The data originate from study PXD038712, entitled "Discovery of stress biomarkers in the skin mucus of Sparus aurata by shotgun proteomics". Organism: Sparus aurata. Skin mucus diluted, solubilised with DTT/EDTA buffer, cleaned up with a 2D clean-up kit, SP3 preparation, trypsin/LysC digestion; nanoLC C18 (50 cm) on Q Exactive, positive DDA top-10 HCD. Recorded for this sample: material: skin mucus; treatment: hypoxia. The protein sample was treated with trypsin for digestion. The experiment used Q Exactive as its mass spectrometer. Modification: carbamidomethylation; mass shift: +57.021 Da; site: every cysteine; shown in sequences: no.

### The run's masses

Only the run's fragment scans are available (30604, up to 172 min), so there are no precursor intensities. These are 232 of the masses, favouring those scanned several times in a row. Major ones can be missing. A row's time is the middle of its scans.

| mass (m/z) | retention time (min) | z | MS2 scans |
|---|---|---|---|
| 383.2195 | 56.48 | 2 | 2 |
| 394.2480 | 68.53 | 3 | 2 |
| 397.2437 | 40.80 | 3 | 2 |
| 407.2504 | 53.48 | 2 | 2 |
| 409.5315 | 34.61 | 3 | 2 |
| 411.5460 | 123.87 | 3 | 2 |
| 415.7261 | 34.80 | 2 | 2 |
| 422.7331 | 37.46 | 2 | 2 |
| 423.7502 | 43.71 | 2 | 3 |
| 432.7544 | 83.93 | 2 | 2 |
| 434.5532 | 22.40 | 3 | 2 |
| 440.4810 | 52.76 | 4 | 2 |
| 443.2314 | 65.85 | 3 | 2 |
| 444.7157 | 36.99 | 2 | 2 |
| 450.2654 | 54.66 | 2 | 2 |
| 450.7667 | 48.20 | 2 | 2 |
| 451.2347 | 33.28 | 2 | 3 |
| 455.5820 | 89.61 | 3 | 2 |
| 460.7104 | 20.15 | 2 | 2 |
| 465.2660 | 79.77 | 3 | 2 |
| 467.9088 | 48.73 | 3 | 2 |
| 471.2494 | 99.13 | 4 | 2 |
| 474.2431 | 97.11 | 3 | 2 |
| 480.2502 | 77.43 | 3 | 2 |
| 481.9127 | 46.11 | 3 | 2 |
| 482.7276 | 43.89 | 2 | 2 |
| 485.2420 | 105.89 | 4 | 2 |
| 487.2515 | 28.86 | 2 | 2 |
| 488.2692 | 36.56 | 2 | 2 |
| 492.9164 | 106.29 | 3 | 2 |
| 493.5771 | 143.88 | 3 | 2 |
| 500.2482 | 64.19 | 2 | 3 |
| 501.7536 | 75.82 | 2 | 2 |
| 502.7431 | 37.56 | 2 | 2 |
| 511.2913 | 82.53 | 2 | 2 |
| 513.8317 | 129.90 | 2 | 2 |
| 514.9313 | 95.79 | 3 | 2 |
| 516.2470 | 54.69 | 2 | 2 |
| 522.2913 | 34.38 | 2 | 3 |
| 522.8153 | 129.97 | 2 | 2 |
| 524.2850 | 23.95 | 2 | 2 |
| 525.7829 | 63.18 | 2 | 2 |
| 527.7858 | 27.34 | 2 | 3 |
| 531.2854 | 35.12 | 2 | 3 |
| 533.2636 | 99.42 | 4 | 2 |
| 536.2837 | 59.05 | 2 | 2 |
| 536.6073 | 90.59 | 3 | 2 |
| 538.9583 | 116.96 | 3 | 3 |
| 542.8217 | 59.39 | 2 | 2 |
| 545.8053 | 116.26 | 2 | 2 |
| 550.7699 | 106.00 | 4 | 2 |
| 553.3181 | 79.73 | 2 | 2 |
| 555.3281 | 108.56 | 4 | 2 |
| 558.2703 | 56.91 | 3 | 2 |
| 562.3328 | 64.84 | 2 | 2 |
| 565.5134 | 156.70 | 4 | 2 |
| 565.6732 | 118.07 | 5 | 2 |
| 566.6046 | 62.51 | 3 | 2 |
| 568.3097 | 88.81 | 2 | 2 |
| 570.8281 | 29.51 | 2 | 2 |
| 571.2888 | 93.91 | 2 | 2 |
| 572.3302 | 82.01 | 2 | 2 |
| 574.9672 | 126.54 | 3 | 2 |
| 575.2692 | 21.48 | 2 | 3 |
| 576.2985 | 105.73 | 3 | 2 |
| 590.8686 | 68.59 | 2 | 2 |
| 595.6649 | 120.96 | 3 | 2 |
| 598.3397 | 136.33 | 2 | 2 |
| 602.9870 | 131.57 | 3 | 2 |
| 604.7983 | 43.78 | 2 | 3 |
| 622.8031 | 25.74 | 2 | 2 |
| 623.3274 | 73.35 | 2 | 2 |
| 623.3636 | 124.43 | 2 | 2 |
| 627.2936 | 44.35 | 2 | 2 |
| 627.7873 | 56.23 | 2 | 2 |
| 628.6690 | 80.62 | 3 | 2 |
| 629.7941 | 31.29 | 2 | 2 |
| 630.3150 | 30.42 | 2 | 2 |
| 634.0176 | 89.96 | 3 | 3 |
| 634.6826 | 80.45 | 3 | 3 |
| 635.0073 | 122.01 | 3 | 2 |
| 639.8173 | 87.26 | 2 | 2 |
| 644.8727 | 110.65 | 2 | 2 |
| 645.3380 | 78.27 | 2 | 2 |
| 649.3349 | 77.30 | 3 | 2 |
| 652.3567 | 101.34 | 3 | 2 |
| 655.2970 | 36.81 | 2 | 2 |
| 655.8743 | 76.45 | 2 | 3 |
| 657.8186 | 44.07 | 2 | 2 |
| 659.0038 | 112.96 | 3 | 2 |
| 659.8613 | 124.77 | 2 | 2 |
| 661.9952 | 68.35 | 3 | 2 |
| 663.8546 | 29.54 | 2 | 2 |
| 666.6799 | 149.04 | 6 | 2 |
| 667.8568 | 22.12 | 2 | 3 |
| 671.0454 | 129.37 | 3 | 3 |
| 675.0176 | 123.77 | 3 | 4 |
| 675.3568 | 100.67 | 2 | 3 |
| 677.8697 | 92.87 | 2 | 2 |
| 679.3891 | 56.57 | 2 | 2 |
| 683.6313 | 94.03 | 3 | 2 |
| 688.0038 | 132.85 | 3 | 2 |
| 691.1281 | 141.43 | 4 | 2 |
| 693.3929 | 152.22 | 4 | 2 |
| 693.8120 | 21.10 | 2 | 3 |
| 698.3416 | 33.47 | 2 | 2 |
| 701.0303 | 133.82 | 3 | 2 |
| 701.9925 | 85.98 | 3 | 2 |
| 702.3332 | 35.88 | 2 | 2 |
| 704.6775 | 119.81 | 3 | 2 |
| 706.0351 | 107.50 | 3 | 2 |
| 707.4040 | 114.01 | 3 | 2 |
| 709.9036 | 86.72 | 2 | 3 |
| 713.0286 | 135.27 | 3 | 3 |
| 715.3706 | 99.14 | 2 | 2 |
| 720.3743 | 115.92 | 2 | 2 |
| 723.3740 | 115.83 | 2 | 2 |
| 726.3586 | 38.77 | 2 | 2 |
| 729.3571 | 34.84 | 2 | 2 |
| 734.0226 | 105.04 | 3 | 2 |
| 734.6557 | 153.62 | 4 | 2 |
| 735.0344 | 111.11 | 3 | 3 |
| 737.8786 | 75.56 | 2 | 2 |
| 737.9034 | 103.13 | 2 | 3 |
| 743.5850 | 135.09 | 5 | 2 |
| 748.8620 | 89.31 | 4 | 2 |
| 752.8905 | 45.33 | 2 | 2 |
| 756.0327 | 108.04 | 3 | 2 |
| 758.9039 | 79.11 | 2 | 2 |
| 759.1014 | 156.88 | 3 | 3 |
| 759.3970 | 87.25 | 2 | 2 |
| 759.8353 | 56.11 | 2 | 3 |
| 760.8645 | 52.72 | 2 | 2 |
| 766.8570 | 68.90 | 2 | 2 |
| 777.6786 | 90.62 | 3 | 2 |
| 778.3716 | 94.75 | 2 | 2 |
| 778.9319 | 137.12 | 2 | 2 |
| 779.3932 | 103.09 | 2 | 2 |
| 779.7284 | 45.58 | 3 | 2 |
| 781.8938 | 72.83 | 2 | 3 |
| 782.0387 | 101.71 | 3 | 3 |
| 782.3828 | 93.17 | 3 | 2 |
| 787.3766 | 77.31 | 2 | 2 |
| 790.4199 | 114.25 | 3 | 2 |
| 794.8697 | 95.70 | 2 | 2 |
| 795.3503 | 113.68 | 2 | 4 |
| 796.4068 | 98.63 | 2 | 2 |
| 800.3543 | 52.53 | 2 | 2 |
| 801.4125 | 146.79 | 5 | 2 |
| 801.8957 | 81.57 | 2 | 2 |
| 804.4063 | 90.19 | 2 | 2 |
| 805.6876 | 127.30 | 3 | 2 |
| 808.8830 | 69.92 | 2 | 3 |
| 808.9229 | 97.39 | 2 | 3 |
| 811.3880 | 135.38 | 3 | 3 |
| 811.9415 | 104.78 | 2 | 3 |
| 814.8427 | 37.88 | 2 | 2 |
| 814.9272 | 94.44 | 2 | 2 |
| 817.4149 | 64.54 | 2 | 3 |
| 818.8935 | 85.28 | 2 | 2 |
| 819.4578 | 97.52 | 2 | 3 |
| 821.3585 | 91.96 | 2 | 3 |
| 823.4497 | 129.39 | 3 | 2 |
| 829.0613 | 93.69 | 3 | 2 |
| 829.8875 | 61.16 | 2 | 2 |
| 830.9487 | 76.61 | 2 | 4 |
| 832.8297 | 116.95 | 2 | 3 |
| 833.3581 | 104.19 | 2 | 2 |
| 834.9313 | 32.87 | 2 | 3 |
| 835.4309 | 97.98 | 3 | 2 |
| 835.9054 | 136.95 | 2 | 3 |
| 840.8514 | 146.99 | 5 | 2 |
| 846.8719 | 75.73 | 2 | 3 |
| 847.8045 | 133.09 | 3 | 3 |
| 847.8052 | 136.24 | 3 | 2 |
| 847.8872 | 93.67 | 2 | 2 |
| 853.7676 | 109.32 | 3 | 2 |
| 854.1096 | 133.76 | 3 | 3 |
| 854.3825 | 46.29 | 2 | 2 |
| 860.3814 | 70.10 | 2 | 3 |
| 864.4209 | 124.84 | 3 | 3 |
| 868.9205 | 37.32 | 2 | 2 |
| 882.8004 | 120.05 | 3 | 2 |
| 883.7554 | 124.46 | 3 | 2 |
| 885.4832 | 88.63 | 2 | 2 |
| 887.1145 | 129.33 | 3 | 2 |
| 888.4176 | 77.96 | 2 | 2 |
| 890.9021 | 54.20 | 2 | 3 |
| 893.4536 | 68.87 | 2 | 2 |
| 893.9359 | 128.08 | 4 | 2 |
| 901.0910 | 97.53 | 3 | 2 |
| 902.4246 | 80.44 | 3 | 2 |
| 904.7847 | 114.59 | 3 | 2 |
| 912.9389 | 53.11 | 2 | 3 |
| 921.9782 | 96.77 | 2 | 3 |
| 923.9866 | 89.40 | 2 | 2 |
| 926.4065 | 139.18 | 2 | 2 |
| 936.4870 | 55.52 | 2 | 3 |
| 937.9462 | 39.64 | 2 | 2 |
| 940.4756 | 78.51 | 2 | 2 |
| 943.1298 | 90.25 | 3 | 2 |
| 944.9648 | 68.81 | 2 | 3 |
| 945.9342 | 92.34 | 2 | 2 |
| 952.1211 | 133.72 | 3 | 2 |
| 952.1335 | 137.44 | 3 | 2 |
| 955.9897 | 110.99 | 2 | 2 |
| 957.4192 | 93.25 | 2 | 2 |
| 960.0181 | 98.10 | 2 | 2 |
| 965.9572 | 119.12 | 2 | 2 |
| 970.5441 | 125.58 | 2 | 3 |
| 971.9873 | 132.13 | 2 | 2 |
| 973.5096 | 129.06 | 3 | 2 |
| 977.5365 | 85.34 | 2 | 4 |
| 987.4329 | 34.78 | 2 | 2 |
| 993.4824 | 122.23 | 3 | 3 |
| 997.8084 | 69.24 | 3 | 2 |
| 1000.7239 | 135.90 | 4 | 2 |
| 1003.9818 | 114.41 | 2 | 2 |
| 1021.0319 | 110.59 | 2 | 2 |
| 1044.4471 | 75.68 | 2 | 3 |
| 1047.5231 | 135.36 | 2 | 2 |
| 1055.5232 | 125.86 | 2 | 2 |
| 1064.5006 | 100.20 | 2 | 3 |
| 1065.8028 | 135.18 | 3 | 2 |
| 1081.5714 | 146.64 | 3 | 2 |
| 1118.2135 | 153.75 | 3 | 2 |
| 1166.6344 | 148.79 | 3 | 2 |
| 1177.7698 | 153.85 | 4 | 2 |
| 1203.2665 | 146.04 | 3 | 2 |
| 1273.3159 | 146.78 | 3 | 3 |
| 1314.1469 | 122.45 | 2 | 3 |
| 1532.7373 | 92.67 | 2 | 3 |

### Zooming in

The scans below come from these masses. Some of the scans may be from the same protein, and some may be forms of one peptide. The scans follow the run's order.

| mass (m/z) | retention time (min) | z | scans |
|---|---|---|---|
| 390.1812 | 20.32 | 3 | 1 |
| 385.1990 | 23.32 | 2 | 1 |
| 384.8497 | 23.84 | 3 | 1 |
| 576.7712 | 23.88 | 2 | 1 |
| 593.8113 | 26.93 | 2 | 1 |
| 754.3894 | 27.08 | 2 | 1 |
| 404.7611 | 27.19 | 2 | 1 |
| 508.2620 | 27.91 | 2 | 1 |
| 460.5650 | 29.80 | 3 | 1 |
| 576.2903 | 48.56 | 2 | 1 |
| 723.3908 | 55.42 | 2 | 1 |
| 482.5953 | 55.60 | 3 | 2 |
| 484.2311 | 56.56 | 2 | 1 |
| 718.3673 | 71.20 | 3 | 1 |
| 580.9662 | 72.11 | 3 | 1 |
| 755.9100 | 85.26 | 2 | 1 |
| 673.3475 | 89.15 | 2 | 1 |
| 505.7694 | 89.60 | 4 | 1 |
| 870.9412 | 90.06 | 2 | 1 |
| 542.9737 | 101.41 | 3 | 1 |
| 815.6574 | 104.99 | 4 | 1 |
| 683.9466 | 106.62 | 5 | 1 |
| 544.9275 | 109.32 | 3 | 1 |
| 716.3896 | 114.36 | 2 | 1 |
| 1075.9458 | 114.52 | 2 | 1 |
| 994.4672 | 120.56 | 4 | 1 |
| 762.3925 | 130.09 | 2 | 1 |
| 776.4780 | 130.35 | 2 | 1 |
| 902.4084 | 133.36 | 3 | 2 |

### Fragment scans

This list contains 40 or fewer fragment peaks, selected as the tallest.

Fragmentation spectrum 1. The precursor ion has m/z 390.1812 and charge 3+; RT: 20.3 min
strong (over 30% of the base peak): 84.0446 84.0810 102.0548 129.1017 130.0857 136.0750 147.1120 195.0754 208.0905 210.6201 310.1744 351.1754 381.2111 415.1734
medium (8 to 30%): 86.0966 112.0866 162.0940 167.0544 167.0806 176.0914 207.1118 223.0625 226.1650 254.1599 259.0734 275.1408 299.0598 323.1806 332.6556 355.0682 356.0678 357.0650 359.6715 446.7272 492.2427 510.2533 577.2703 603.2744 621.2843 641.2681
Interpretation: EM[+15.9949]RPEEAYK
Match probability: 0.99
Other possibilities: none
From: Periplakin (PPL, A0A671V0I1)
Peak assignments: 84.0446 [immonium E-H2O] | 84.0810 [immonium K-NH3] | 102.0548 [a1] | 112.0866 [immonium R-NH3] | 129.1017 [y1-H2O] | 130.0857 [y1-NH3] | 136.0750 [immonium Y] | 147.1120 [y1] | 208.0905 [b3-H2O^2+] | 226.1650 [internal RP-CO] | 254.1599 [internal RP] | 259.0734 [b2-H2O] | 310.1744 [y2] | 359.6715 [y6-H2O^2+] | 381.2111 [y3] | 415.1734 [b3-H2O] | 446.7272 [y7^2+] | 492.2427 [y4-H2O] | 510.2533 [y4] | 621.2843 [y5-H2O] | 641.2681 [b5-H2O]

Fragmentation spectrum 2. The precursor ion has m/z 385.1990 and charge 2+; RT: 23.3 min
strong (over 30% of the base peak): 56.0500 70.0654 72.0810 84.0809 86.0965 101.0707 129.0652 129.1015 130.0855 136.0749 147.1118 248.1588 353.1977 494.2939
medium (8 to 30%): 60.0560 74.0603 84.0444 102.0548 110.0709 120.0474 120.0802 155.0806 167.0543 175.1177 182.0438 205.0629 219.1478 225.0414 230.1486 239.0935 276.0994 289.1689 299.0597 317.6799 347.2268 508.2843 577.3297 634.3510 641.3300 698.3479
Interpretation: AGM[+15.9949]FVTK
Match probability: 0.99
Other possibilities: none
From: Methionine--tRNA ligase, cytoplasmic (MARS1, A0A671Y775)
Peak assignments: 72.0810 [immonium V] | 74.0603 [immonium T] | 84.0809 [immonium K-NH3] | 101.0707 [a2] | 120.0802 [immonium F] | 129.0652 [b2] | 129.1015 [y1-H2O] | 130.0855 [y1-NH3] | 147.1118 [y1] | 230.1486 [y2-H2O] | 248.1588 [y2] | 276.0994 [b3] | 347.2268 [y3] | 353.1977 [precursor-CH4SO^2+] | 494.2939 [y4] | 577.3297 [y5-CH4SO] | 634.3510 [y6-CH4SO] | 641.3300 [y5] | 698.3479 [y6]

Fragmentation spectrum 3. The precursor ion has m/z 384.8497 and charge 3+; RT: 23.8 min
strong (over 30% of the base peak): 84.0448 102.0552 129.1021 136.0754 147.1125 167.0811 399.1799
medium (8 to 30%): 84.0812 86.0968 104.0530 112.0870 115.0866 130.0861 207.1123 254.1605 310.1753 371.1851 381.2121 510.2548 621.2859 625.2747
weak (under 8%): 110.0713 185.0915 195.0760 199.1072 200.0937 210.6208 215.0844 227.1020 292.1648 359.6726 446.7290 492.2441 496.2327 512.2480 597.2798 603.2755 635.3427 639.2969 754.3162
Compared with scan 1, the neutral mass is about 15.99 Da lighter. Recurring here: that scan's y1, y2, y3, y4 and y7^2+.
Interpretation: EMRPEEAYK
Match probability: 0.99
Other possibilities: none
From: Periplakin (PPL, A0A671V0I1)
Peak assignments: 84.0448 [immonium E-H2O] | 84.0812 [immonium K-NH3] | 102.0552 [a1] | 104.0530 [immonium M] | 112.0870 [immonium R-NH3] | 129.1021 [y1-H2O] | 130.0861 [y1-NH3] | 136.0754 [immonium Y] | 147.1125 [y1] | 199.1072 [internal PE-CO] | 200.0937 [b3-H2O^2+] | 227.1020 [internal PE] | 254.1605 [internal RP] | 292.1648 [y2-H2O] | 310.1753 [y2] | 359.6726 [y6-H2O^2+] | 381.2121 [y3] | 399.1799 [b3-H2O] | 446.7290 [y7^2+] | 492.2441 [y4-H2O] | 496.2327 [b4-H2O] | 510.2548 [y4] | 512.2480 [y8^2+] | 621.2859 [y5-H2O] | 625.2747 [b5-H2O] | 639.2969 [y5] | 754.3162 [b6-H2O]

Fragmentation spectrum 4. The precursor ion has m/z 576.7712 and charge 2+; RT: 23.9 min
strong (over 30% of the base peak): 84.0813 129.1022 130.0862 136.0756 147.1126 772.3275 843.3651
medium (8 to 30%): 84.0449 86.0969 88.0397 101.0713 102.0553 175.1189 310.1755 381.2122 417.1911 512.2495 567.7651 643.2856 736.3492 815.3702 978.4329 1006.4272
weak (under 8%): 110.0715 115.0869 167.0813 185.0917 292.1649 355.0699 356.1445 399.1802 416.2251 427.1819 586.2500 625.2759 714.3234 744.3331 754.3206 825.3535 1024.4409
The same neutral mass as scan 3, at another charge and at about the same time. Shared peaks include that scan's y1, y2, y3 and y8^2+.
Interpretation: EMRPEEAYK
Match probability: 0.99
Other possibilities: none
From: Periplakin (PPL, A0A671V0I1)
Peak assignments: 84.0449 [immonium E-H2O] | 84.0813 [immonium K-NH3] | 102.0553 [a1] | 129.1022 [y1-H2O] | 130.0862 [y1-NH3] | 136.0756 [immonium Y] | 147.1126 [y1] | 292.1649 [y2-H2O] | 310.1755 [y2] | 356.1445 [internal PEE] | 381.2122 [y3] | 399.1802 [b3-H2O] | 417.1911 [b3] | 427.1819 [internal PEEA] | 512.2495 [y8^2+] | 567.7651 [precursor-H2O^2+] | 625.2759 [b5-H2O] | 643.2856 [b5] | 736.3492 [y6] | 744.3331 [a6] | 754.3206 [b6-H2O] | 772.3275 [b6] | 815.3702 [a7] | 825.3535 [b7-H2O] | 843.3651 [b7] | 978.4329 [a8] | 1006.4272 [b8]

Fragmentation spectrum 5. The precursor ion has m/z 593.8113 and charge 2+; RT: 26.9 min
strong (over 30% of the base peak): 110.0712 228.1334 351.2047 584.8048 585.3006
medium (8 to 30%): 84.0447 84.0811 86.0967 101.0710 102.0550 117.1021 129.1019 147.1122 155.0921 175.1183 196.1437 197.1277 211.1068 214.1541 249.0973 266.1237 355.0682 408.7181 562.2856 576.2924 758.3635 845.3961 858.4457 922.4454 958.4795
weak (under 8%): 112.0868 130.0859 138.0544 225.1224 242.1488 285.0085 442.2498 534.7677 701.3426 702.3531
Interpretation: VQLSGPQEAEK picked at isotope +1
Match probability: 0.90
Other possibilities: QLEDEIQRR - 0.05
Another sequence also explains some of the peaks.
Peak assignments for the first candidate: 84.0447 [immonium E-H2O] | 84.0811 [immonium K-NH3] | 86.0967 [immonium L/I] | 101.0710 [immonium Q] | 102.0550 [immonium E] | 129.1019 [y1-H2O] | 130.0859 [y1-NH3] | 147.1122 [y1] | 211.1068 [b2-NH3] | 228.1334 [b2] | 534.7677 [y10-H2O^2+] | 701.3426 [y6] | 758.3635 [y7] | 845.3961 [y8] | 958.4795 [y9]

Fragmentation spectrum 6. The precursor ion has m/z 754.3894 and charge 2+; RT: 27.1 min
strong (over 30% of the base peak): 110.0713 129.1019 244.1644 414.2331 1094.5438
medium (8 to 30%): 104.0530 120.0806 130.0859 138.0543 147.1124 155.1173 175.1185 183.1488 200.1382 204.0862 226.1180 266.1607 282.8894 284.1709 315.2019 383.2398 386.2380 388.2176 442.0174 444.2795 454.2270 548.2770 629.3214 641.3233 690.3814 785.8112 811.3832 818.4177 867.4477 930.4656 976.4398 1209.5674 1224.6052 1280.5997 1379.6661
Interpretation: KVADPQLDEEVHK
Match probability: 0.99
Other possibilities: none
From: Periplakin (PPL, A0A671V0I1)
Peak assignments: 110.0713 [immonium H] | 129.1019 [y1-H2O] | 130.0859 [y1-NH3] | 147.1124 [y1] | 226.1180 [internal PQ] | 266.1607 [y2-H2O] | 284.1709 [y2] | 383.2398 [y3] | 386.2380 [a4] | 414.2331 [b4] | 454.2270 [internal DPQL] | 641.3233 [y5] | 867.4477 [b8] | 1094.5438 [y9] | 1209.5674 [y10] | 1224.6052 [b11] | 1280.5997 [y11] | 1379.6661 [y12]

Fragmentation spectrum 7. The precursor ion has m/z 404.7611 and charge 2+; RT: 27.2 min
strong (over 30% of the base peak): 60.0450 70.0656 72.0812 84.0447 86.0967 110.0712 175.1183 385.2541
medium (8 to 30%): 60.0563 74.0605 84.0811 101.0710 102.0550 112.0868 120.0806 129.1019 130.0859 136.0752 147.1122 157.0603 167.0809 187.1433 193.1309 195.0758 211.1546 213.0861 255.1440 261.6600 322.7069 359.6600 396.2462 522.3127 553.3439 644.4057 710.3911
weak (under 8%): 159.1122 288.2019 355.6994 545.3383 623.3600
Interpretation: RVPAIPR
Match probability: 0.80
Other possibilities: none
From: UDP-N-acetylhexosamine pyrophosphorylase (UAP1, A0A671W0J6), if the peptide is right
Peak assignments: 70.0656 [immonium P] | 72.0812 [immonium V] | 86.0967 [immonium L/I] | 112.0868 [immonium R-NH3] | 175.1183 [y1] | 255.1440 [y2-NH3] | 385.2541 [y3] | 396.2462 [precursor-NH3^2+] | 553.3439 [y5]

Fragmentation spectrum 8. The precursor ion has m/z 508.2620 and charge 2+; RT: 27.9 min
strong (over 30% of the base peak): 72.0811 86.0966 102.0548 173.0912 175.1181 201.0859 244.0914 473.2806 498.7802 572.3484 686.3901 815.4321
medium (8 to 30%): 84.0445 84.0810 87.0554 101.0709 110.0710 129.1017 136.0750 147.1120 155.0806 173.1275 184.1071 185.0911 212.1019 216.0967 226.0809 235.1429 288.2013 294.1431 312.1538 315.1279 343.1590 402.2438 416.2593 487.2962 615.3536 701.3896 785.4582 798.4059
Interpretation: AENEVANLR
Match probability: 0.99
Other possibilities: none
From: Periplakin (PPL, A0A671V0I1)
Peak assignments: 72.0811 [immonium V] | 84.0445 [immonium E-H2O] | 86.0966 [immonium L/I] | 87.0554 [immonium N] | 102.0548 [immonium E] | 173.0912 [a2] | 175.1181 [y1] | 201.0859 [b2] | 216.0967 [internal EN-CO] | 226.0809 [internal EN-H2O] | 244.0914 [internal EN] | 288.2013 [y2] | 315.1279 [b3] | 343.1590 [internal NEV] | 402.2438 [y3] | 473.2806 [y4] | 572.3484 [y5] | 701.3896 [y6] | 798.4059 [y7-NH3] | 815.4321 [y7]

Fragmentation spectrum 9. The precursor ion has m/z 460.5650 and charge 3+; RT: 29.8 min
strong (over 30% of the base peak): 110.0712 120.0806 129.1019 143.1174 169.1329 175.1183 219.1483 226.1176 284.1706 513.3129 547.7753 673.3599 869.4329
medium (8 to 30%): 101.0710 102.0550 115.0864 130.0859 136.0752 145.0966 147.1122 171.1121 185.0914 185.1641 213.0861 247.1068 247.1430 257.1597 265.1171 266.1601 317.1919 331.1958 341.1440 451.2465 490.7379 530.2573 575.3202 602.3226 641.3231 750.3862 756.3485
Compared with scan 6, this peptide measures about 128.09 Da lighter. Shared peaks include that scan's y1, y2 and y5.
Interpretation: VADPQLDEEVHK
Match probability: 0.99
Other possibilities: none
From: Periplakin (PPL, A0A671V0I1)
Peak assignments: 101.0710 [immonium Q] | 102.0550 [immonium E] | 110.0712 [immonium H] | 129.1019 [y1-H2O] | 130.0859 [y1-NH3] | 143.1174 [a2] | 147.1122 [y1] | 171.1121 [b2] | 266.1601 [y2-H2O] | 284.1706 [y2] | 341.1440 [internal DPQ] | 490.7379 [y8-NH3^2+] | 547.7753 [y9^2+] | 641.3231 [y5] | 756.3485 [y6] | 869.4329 [y7]

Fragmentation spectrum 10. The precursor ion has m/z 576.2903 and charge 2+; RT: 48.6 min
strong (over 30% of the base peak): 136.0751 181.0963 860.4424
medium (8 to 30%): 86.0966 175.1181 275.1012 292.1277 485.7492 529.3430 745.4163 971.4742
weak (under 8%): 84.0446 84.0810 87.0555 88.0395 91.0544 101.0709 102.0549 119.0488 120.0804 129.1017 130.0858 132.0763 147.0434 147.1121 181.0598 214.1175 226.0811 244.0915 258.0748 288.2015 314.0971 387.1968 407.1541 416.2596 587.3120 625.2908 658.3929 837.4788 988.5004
Interpretation: YQDSELQLR
Match probability: 0.99
Other possibilities: none
From: Periplakin (PPL, A0A671V0I1)
Peak assignments: 84.0446 [immonium E-H2O] | 86.0966 [immonium L/I] | 88.0395 [immonium D] | 101.0709 [immonium Q] | 102.0549 [immonium E] | 136.0751 [immonium Y] | 175.1181 [y1] | 244.0915 [internal QD] | 275.1012 [b2-NH3] | 288.2015 [y2] | 292.1277 [b2] | 407.1541 [b3] | 416.2596 [y3] | 485.7492 [y8-H2O^2+] | 529.3430 [y4] | 745.4163 [y6] | 860.4424 [y7] | 971.4742 [y8-NH3] | 988.5004 [y8]

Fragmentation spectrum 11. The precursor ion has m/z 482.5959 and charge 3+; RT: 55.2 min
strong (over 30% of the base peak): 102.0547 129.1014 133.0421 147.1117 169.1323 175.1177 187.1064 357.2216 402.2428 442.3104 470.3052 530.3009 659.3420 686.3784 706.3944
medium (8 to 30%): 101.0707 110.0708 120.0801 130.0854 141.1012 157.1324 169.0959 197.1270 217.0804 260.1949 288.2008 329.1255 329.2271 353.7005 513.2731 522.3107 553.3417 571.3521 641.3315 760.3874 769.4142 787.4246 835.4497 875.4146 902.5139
Interpretation: RSLITDTEQNLR
Match probability: 0.99
Other possibilities: none
From: Periplakin (PPL, A0A671V0I1)
Peak assignments: 101.0707 [immonium Q] | 102.0547 [immonium E] | 175.1177 [y1] | 217.0804 [internal TD] | 288.2008 [y2] | 329.2271 [a3] | 357.2216 [b3] | 402.2428 [y3] | 442.3104 [a4] | 470.3052 [b4] | 513.2731 [y4-NH3] | 530.3009 [y4] | 553.3417 [b5-H2O] | 571.3521 [b5] | 641.3315 [y5-H2O] | 659.3420 [y5] | 686.3784 [b6] | 760.3874 [y6] | 769.4142 [b7-H2O] | 787.4246 [b7] | 875.4146 [y7]

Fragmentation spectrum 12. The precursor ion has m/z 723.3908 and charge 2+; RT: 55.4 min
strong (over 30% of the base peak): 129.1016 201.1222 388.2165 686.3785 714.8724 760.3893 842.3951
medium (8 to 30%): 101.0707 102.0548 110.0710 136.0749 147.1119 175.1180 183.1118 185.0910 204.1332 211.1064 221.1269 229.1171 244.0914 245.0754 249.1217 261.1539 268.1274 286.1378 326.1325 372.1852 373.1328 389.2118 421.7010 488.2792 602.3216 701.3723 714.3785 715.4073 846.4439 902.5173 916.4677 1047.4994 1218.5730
The same neutral mass as scan 11, in a different charge state and at about the same time. Shared peaks include scan 11's b6, y1 and y6.
Interpretation: RSLITDTEQNLR
Match probability: 0.90
Other possibilities: none
From: Periplakin (PPL, A0A671V0I1)
Peak assignments: 101.0707 [immonium Q] | 102.0548 [immonium E] | 175.1180 [y1] | 372.1852 [y6-NH3^2+] | 686.3785 [b6] | 714.3785 [precursor-H2O^2+] | 714.8724 [precursor-NH3^2+] | 760.3893 [y6] | 916.4677 [b8]
Likely co-fragmented peptide: EVDEQMLNVQNK (2+, m/z 723.85): 147.1119 [y1] | 229.1171 [b2] | 261.1539 [y2] | 389.2118 [y3] | 488.2792 [y4] | 602.3216 [y5] | 715.4073 [y6] | 1218.5730 [y10]

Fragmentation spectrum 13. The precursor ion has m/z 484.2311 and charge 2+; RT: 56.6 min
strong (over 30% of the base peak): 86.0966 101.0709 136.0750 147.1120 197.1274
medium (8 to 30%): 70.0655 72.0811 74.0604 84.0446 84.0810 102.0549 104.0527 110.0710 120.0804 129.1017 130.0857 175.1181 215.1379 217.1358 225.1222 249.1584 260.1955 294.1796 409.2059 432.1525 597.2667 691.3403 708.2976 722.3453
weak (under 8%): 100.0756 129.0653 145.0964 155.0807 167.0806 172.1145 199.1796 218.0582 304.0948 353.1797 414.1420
Interpretation: ELQGMDFK
Match probability: 0.99
Other possibilities: none
From: UDP-N-acetylhexosamine pyrophosphorylase (UAP1, A0A671W0J6)
Peak assignments: 84.0446 [immonium E-H2O] | 84.0810 [immonium K-NH3] | 86.0966 [immonium L/I] | 101.0709 [immonium Q] | 102.0549 [a1] | 104.0527 [immonium M] | 120.0804 [immonium F] | 129.1017 [y1-H2O] | 130.0857 [y1-NH3] | 147.1120 [y1] | 215.1379 [a2] | 225.1222 [b2-H2O] | 294.1796 [y2] | 304.0948 [internal GMD] | 353.1797 [b3-H2O] | 409.2059 [y3] | 432.1525 [internal QGMD] | 597.2667 [y5] | 708.2976 [y6-NH3]

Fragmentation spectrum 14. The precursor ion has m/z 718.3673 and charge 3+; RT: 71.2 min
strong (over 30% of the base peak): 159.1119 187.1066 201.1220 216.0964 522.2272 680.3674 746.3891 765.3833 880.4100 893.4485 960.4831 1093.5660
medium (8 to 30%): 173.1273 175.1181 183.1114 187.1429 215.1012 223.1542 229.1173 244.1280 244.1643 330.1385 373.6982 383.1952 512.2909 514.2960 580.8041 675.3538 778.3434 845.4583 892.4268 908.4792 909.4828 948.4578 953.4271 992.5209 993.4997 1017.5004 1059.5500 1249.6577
Interpretation: RVQQYAVDVTLDPDTAHPK
Match probability: 0.90
Other possibilities: none
From: a variant or close relative of E3 ubiquitin-protein ligase TRIM39-like (LOC115586077, A0A671UEK1)
Peak assignments: 244.1643 [y2] | 373.6982 [b6^2+] | 383.1952 [y7^2+] | 512.2909 [b4] | 522.2272 [internal PDTAH] | 580.8041 [b10^2+] | 675.3538 [b5] | 746.3891 [b6] | 765.3833 [y7] | 845.4583 [b7] | 880.4100 [y8] | 960.4831 [b8] | 993.4997 [y9] | 1059.5500 [b9]

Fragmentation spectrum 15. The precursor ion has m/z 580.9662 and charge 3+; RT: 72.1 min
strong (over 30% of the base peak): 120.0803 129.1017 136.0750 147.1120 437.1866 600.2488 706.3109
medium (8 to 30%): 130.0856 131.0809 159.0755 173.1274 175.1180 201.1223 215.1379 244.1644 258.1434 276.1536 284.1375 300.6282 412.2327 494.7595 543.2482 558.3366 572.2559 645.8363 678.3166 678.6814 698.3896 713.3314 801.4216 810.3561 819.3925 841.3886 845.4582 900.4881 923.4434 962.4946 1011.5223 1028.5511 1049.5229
Interpretation: HGNQYIQVNEPWKK
Match probability: 0.99
Other possibilities: none
From: Methionine--tRNA ligase, cytoplasmic (MARS1, A0A671Y775)
Peak assignments: 129.1017 [y1-H2O] | 130.0856 [y1-NH3] | 136.0750 [immonium Y] | 147.1120 [y1] | 284.1375 [internal PW] | 300.6282 [b5^2+] | 412.2327 [internal PWK] | 437.1866 [b4] | 558.3366 [y4] | 572.2559 [a5] | 600.2488 [b5] | 713.3314 [b6] | 801.4216 [y6] | 841.3886 [b7] | 900.4881 [y7] | 1011.5223 [y8-NH3] | 1028.5511 [y8]

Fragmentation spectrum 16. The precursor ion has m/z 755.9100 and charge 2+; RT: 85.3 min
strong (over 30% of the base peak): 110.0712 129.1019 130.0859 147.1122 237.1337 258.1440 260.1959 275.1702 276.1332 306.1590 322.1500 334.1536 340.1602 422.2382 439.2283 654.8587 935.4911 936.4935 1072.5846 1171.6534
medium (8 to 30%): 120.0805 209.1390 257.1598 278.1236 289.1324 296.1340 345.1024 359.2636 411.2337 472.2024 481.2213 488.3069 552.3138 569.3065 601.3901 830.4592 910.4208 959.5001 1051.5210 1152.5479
Interpretation: TTHVLENDLEVLK
Match probability: 0.99
Other possibilities: none
From: Periplakin (PPL, A0A671V0I1)
Peak assignments: 110.0712 [immonium H] | 129.1019 [y1-H2O] | 130.0859 [y1-NH3] | 147.1122 [y1] | 209.1390 [internal HV-CO] | 237.1337 [internal HV] | 260.1959 [y2] | 322.1500 [b3-H2O] | 340.1602 [b3] | 359.2636 [y3] | 411.2337 [a4] | 439.2283 [b4] | 472.2024 [internal LEND] | 488.3069 [y4] | 552.3138 [b5] | 601.3901 [y5] | 654.8587 [y11^2+] | 830.4592 [y7] | 910.4208 [b8] | 959.5001 [y8] | 1072.5846 [y9] | 1152.5479 [b10] | 1171.6534 [y10]

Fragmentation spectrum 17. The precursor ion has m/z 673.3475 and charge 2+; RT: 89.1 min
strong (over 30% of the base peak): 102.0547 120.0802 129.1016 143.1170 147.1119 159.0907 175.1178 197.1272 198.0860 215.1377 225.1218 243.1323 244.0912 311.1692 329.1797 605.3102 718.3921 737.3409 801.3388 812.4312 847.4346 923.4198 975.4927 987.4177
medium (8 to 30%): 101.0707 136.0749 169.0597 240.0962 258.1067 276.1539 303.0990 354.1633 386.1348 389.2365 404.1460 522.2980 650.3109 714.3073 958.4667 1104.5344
Interpretation: QLEQEISELEK
Match probability: 0.99
Other possibilities: none
From: a variant or close relative of E3 ubiquitin-protein ligase TRIM39-like (LOC115586077, A0A671UEK1)
Peak assignments: 101.0707 [a1] | 102.0547 [immonium E] | 129.1016 [y1-H2O] | 147.1119 [y1] | 225.1218 [b2-NH3] | 276.1539 [y2] | 354.1633 [b3-NH3] | 389.2365 [y3] | 605.3102 [y5] | 718.3921 [y6] | 847.4346 [y7] | 958.4667 [y8-NH3] | 975.4927 [y8] | 1104.5344 [y9]

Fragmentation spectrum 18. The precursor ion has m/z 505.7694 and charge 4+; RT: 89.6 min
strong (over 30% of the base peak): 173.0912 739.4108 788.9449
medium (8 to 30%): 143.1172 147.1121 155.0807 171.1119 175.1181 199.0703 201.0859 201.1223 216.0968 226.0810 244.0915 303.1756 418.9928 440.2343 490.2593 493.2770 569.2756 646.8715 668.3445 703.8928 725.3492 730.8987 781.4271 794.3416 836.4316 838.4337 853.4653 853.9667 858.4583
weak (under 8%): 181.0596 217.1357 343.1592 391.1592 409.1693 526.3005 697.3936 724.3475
Interpretation: AENEVANLRLELVEHQR
Match probability: 0.99
Other possibilities: none
From: Periplakin (PPL, A0A671V0I1)
Peak assignments: 143.1172 [internal VA-CO] | 171.1119 [internal VA] | 173.0912 [a2] | 175.1181 [y1] | 201.0859 [b2] | 216.0968 [internal EN-CO] | 226.0810 [internal EN-H2O] | 244.0915 [internal EN] | 303.1756 [y2] | 343.1592 [internal NEV] | 440.2343 [y3] | 493.2770 [y12^3+] | 526.3005 [y13^3+] | 569.2756 [y4] | 646.8715 [y10^2+] | 668.3445 [y5] | 703.8928 [y11^2+] | 730.8987 [y12-NH3^2+] | 739.4108 [y12^2+] | 781.4271 [y6] | 788.9449 [y13^2+] | 853.4653 [y14^2+] | 853.9667 [y14^2+ isotope]

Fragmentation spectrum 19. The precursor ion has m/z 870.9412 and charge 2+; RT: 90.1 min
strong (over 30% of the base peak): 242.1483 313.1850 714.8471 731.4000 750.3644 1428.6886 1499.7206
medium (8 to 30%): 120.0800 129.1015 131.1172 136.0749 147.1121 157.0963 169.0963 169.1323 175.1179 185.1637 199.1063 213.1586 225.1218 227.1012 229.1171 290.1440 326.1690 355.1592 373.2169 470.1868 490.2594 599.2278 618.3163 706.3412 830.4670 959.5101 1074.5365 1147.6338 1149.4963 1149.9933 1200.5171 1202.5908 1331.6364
Interpretation: IQAPEQDEVLQSIDR
Match probability: 0.99
Other possibilities: none
From: NCK interacting protein with SH3 domain (NCKIPSD, A0A671YPU9)
Peak assignments: 169.0963 [internal AP] | 175.1179 [y1] | 185.1637 [internal VL-CO] | 199.1063 [internal PE-CO] | 213.1586 [internal VL] | 225.1218 [b2-NH3] | 227.1012 [internal PE] | 229.1171 [internal EV] | 242.1483 [b2] | 290.1440 [y2] | 313.1850 [b3] | 355.1592 [internal PEQ] | 470.1868 [internal PEQD] | 490.2594 [y4] | 599.2278 [internal PEQDE] | 618.3163 [y5] | 706.3412 [y12-NH3^2+] | 714.8471 [y12^2+] | 731.4000 [y6] | 750.3644 [y13^2+] | 830.4670 [y7] | 959.5101 [y8] | 1074.5365 [y9] | 1202.5908 [y10] | 1331.6364 [y11] | 1428.6886 [y12] | 1499.7206 [y13]

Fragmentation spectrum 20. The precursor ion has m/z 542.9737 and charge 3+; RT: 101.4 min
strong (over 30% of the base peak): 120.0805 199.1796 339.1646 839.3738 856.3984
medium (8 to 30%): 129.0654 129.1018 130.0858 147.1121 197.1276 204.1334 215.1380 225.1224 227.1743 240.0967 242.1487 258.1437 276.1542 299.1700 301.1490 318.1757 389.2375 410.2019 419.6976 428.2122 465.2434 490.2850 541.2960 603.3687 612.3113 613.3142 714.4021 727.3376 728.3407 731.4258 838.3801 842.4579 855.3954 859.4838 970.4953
Interpretation: ELNALVQQQLTLEK
Match probability: 0.99
Other possibilities: none
From: Periplakin (PPL, A0A671V0I1)
Peak assignments: 129.1018 [y1-H2O] | 130.0858 [y1-NH3] | 147.1121 [y1] | 215.1380 [a2] | 225.1224 [b2-H2O] | 258.1437 [y2-H2O] | 276.1542 [y2] | 299.1700 [internal LNA] | 339.1646 [b3-H2O] | 389.2375 [y3] | 410.2019 [b4-H2O] | 428.2122 [b4] | 490.2850 [y4] | 541.2960 [b5] | 603.3687 [y5] | 714.4021 [y6-NH3] | 731.4258 [y6] | 842.4579 [y7-NH3] | 859.4838 [y7]

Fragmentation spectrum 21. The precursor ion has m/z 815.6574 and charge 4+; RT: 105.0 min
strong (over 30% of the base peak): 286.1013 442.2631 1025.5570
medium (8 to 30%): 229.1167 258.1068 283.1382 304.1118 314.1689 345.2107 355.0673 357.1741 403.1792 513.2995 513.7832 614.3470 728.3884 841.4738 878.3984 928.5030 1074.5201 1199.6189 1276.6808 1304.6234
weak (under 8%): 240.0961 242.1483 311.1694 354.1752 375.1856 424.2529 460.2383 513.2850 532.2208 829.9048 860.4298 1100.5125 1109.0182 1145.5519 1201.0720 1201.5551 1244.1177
Interpretation: SSEVEQLSQSEDHLHLLQSSPSLNTAPPTK
Match probability: 0.90
Other possibilities: none
From: a variant or close relative of E3 ubiquitin-protein ligase TRIM39-like (LOC115586077, A0A671UEK1)
Peak assignments: 229.1167 [internal EV] | 240.0961 [internal EQ-H2O] | 242.1483 [internal QL] | 258.1068 [internal EQ] | 286.1013 [b3-H2O] | 304.1118 [b3] | 345.2107 [y3] | 357.1741 [internal VEQ] | 375.1856 [a4] | 403.1792 [b4] | 424.2529 [y4-H2O] | 442.2631 [y4] | 513.2850 [y10^2+] | 513.2995 [y5] | 513.7832 [y10^2+ isotope] | 532.2208 [b5] | 614.3470 [y6] | 728.3884 [y7] | 841.4738 [y8] | 928.5030 [y9] | 1025.5570 [y10] | 1109.0182 [b20-H2O^2+] | 1199.6189 [y12] | 1201.5551 [b22-NH3^2+] | 1244.1177 [y23^2+]

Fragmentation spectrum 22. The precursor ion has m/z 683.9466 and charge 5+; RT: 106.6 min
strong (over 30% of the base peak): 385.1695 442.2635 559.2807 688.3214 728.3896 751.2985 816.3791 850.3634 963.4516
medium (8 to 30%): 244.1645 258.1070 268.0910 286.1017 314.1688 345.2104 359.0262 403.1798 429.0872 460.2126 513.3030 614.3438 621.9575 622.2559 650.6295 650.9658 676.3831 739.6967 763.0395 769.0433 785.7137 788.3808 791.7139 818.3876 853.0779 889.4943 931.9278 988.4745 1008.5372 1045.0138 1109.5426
Against scan 21, this peptide measures about 156.10 Da heavier. Recurring here: scan 21's y3, y4, y5, y6 and y7. Shifted by that mass: scan 21's b3 to 460.2126 (b4 here), b4 to 559.2807 (b5 here), b5 to 688.3214 (b6 here).
Interpretation: RSSEVEQLSQSEDHLHLLQSSPSLNTAPPTK
Match probability: 0.90
Other possibilities: none
From: a variant or close relative of E3 ubiquitin-protein ligase TRIM39-like (LOC115586077, A0A671UEK1)
Peak assignments: 258.1070 [internal EQ] | 345.2104 [y3] | 403.1798 [internal SSEV] | 442.2635 [y4] | 460.2126 [b4] | 513.3030 [y5] | 559.2807 [b5] | 614.3438 [y6] | 688.3214 [b6] | 728.3896 [y7] | 739.6967 [b19^3+] | 788.3808 [a7] | 816.3791 [b7] | 931.9278 [b16^2+] | 988.4745 [b17^2+] | 1008.5372 [y10-NH3] | 1045.0138 [b18^2+]

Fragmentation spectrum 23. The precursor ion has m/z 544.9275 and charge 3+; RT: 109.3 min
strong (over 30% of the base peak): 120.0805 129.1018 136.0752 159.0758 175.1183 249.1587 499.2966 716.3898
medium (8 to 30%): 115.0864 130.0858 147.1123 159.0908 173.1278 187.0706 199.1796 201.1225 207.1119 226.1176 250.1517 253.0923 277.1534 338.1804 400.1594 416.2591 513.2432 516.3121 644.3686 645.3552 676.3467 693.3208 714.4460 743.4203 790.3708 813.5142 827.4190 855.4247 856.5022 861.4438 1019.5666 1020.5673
Interpretation: HDFLMEDTVEQLR
Match probability: 0.99
Other possibilities: none
From: Methionine--tRNA ligase, cytoplasmic (MARS1, A0A671Y775)
Peak assignments: 120.0805 [immonium F] | 175.1183 [y1] | 253.0923 [b2] | 400.1594 [b3] | 416.2591 [y3] | 513.2432 [b4] | 644.3686 [y5]
Likely co-fragmented peptide: DASSIHYLMLPQVR (3+, m/z 543.95): 187.0706 [b2] | 499.2966 [y4] | 743.4203 [y6] | 856.5022 [y7] | 1019.5666 [y8]

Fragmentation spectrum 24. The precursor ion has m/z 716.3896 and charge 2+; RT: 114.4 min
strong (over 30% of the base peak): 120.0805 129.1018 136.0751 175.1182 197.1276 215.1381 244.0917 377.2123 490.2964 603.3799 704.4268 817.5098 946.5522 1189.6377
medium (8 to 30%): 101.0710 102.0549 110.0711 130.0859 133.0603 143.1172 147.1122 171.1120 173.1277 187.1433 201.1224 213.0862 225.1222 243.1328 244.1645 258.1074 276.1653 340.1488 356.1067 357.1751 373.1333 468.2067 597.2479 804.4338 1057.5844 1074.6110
Interpretation: ELDQELTILTTR
Match probability: 0.99
Other possibilities: none
From: Periplakin (PPL, A0A671V0I1)
Peak assignments: 101.0710 [immonium Q] | 102.0549 [a1] | 175.1182 [y1] | 215.1381 [a2] | 225.1222 [b2-H2O] | 243.1328 [b2] | 244.0917 [internal DQ] | 258.1074 [internal QE] | 276.1653 [y2] | 340.1488 [b3-H2O] | 357.1751 [internal LDQ] | 373.1333 [internal DQE] | 377.2123 [y3] | 468.2067 [b4-H2O] | 490.2964 [y4] | 597.2479 [b5-H2O] | 603.3799 [y5] | 704.4268 [y6] | 817.5098 [y7] | 946.5522 [y8] | 1057.5844 [y9-NH3] | 1074.6110 [y9] | 1189.6377 [y10]

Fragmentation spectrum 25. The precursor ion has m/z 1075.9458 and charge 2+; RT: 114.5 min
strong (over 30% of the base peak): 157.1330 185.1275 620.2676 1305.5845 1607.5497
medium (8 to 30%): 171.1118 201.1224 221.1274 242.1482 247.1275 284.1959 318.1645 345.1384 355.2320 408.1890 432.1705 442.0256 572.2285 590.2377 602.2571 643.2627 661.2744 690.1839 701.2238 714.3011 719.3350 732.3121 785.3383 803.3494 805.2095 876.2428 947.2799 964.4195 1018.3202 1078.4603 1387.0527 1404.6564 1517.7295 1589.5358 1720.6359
Interpretation: TDQSSAAAADNDDDDDIIALD
Match probability: 0.99
Other possibilities: none
From: SUMO-activating enzyme subunit 2 (UBA2, A0A671UV35)
Peak assignments: 247.1275 [y2] | 318.1645 [y3] | 345.1384 [b3] | 432.1705 [b4] | 572.2285 [b6-H2O] | 590.2377 [b6] | 643.2627 [b7-H2O] | 661.2744 [b7] | 714.3011 [b8-H2O] | 732.3121 [b8] | 785.3383 [b9-H2O] | 803.3494 [b9] | 1589.5358 [b16-H2O] | 1607.5497 [b16] | 1720.6359 [b17]
Likely co-fragmented peptide: TFGNTNLVNLNMNVPDTCK (2+, m/z 1076.51): 408.1890 [y3] | 620.2676 [y5] | 719.3350 [y6] | 964.4195 [y8] | 1078.4603 [y9] | 1305.5845 [y11] | 1404.6564 [y12] | 1517.7295 [y13]

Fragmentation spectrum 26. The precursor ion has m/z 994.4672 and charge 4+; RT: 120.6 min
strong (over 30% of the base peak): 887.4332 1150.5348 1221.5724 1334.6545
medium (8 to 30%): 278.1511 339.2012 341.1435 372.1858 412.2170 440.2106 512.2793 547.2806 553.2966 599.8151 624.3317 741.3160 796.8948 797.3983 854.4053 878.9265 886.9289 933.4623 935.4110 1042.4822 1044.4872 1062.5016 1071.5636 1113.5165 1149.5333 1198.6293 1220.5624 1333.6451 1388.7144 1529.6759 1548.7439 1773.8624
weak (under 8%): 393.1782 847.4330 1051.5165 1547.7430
Interpretation: TAQALAQLAAQHSQTGPPN[+0.9840]TNPSSWDTSATSLGQYDMK
Match probability: 0.20
Other possibilities: TAQALAQLAAQHSQTGPPNTN[+0.9840]PSSWDTSATSLGQYDMK - 0.20; TAQALAQ[+0.9840]LAAQHSQTGPPNTNPSSWDTSATSLGQYDMK - 0.05
Too few site-determining ions to place the modification firmly.
From: Ubiquitin associated protein 2-like (UBAP2L, A0A671VQJ6), if the peptide is right
Peak assignments for the first candidate: 278.1511 [y2] | 372.1858 [b4] | 393.1782 [y3] | 741.3160 [y6] | 854.4053 [y7] | 1042.4822 [y9] | 1051.5165 [b21^2+] | 1113.5165 [y10]

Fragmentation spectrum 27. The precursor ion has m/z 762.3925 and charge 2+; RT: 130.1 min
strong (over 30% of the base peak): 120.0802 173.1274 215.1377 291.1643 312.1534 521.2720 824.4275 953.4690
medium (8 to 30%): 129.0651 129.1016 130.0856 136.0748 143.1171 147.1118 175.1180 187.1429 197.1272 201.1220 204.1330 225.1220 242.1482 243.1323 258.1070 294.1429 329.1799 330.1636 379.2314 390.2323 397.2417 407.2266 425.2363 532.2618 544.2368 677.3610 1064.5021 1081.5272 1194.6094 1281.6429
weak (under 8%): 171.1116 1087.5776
Interpretation: EISIQEFGVMVSGK
Match probability: 0.99
Other possibilities: none
From: Periplakin (PPL, A0A671V0I1)
Peak assignments: 120.0802 [immonium F] | 129.1016 [y1-H2O] | 130.0856 [y1-NH3] | 147.1118 [y1] | 173.1274 [internal IS-CO] | 201.1220 [internal IS] | 204.1330 [y2] | 215.1377 [a2] | 225.1220 [b2-H2O] | 242.1482 [internal IQ] | 243.1323 [b2] | 258.1070 [internal QE] | 291.1643 [y3] | 312.1534 [b3-H2O] | 329.1799 [internal SIQ] | 330.1636 [b3] | 390.2323 [y4] | 425.2363 [b4-H2O] | 521.2720 [y5] | 532.2618 [y10-H2O^2+] | 677.3610 [y7] | 824.4275 [y8] | 953.4690 [y9] | 1064.5021 [y10-NH3] | 1081.5272 [y10] | 1194.6094 [y11] | 1281.6429 [y12]

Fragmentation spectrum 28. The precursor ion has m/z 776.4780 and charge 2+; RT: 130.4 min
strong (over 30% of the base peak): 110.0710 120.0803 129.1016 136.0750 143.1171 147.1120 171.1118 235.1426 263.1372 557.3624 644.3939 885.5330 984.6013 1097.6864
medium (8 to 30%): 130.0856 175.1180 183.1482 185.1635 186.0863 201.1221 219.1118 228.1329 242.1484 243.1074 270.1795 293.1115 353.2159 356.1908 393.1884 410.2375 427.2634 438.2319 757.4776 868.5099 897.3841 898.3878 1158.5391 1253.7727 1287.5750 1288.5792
Interpretation: LGQGVLVQLSPSLIK
Match probability: 0.99
Other possibilities: none
From: Exosome complex component RRP4 (EXOSC2, A0A671YD17)
Peak assignments: 129.1016 [y1-H2O] | 130.0856 [y1-NH3] | 143.1171 [a2] | 147.1120 [y1] | 171.1118 [b2] | 243.1074 [internal GQG] | 270.1795 [internal GVL] | 356.1908 [b4] | 438.2319 [b5-NH3] | 557.3624 [y5] | 644.3939 [y6] | 757.4776 [y7] | 868.5099 [y8-NH3] | 885.5330 [y8] | 984.6013 [y9] | 1097.6864 [y10] | 1253.7727 [y12]

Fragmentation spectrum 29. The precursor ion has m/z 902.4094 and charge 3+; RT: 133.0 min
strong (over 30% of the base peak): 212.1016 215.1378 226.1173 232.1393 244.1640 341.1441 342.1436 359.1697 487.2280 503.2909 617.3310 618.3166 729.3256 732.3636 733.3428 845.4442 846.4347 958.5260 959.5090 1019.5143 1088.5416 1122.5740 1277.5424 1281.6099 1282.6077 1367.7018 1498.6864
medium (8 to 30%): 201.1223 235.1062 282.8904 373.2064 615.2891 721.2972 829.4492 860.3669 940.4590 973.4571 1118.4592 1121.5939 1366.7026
Interpretation: none found

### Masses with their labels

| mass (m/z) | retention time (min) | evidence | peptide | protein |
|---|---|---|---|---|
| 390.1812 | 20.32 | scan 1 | EM[+15.9949]RPEEAYK | PPL |
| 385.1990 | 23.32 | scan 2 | AGM[+15.9949]FVTK | MARS1 |
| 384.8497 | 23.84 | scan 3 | EMRPEEAYK | PPL |
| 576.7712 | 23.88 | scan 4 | EMRPEEAYK | PPL |
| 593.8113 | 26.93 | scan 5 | VQLSGPQEAEK picked at isotope +1 | - |
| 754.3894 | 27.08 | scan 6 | KVADPQLDEEVHK | PPL |
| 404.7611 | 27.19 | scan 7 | RVPAIPR (uncertain) | UAP1, if the peptide is right |
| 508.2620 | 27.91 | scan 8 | AENEVANLR | PPL |
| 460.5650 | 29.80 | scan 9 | VADPQLDEEVHK | PPL |
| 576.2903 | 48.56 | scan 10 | YQDSELQLR | PPL |
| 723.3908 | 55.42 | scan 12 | RSLITDTEQNLR | PPL |
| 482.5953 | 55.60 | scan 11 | RSLITDTEQNLR | PPL |
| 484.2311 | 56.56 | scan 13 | ELQGMDFK | UAP1 |
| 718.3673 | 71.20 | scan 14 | RVQQYAVDVTLDPDTAHPK | a variant or close relative of E3 ubiquitin-protein ligase TRIM39-like (A0A671UEK1) |
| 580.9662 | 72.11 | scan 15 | HGNQYIQVNEPWKK | MARS1 |
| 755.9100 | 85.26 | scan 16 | TTHVLENDLEVLK | PPL |
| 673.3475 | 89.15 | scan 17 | QLEQEISELEK | a variant or close relative of E3 ubiquitin-protein ligase TRIM39-like (A0A671UEK1) |
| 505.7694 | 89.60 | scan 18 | AENEVANLRLELVEHQR | PPL |
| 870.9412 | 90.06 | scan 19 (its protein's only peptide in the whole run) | IQAPEQDEVLQSIDR | NCKIPSD (rests on one peptide) |
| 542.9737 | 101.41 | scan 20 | ELNALVQQQLTLEK | PPL |
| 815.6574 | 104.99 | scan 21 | SSEVEQLSQSEDHLHLLQSSPSLNTAPPTK | a variant or close relative of E3 ubiquitin-protein ligase TRIM39-like (A0A671UEK1) |
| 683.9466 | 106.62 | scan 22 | RSSEVEQLSQSEDHLHLLQSSPSLNTAPPTK | a variant or close relative of E3 ubiquitin-protein ligase TRIM39-like (A0A671UEK1) |
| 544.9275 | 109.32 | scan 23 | HDFLMEDTVEQLR | MARS1 |
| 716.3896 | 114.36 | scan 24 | ELDQELTILTTR | PPL |
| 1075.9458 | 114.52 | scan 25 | TDQSSAAAADNDDDDDIIALD | UBA2 |
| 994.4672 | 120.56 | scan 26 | TAQALAQLAAQHSQTGPPN[+0.9840]TNPSSWDTSATSLGQYDMK (only a guess) | UBAP2L, if the peptide is right |
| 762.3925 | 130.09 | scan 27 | EISIQEFGVMVSGK | PPL |
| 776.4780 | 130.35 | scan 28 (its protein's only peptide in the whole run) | LGQGVLVQLSPSLIK | EXOSC2 (rests on one peptide) |
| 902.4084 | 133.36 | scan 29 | unknown | - |

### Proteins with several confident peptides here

- Scans 1, 3, 4, 6, 8, 9, 10, 11, 12, 16, 18, 20, 24 and 27: 11 peptides of Periplakin (PPL, A0A671V0I1). These scans cover residues 666-677, 941-953, 964-976, 1185-1201, 1203-1211, 1480-1493, 1534-1545, 1670-1678 and 1744-1757 of its 1758 residues.
- Scans 2, 15 and 23: 3 peptides of Methionine--tRNA ligase, cytoplasmic (MARS1, A0A671Y775). These scans cover residues 378-390, 659-665 and 716-729 of its 931 residues.
- Scans 14, 17, 21 and 22: 4 peptides of E3 ubiquitin-protein ligase TRIM39-like (LOC115586077, A0A671UEK1) or of its close relatives.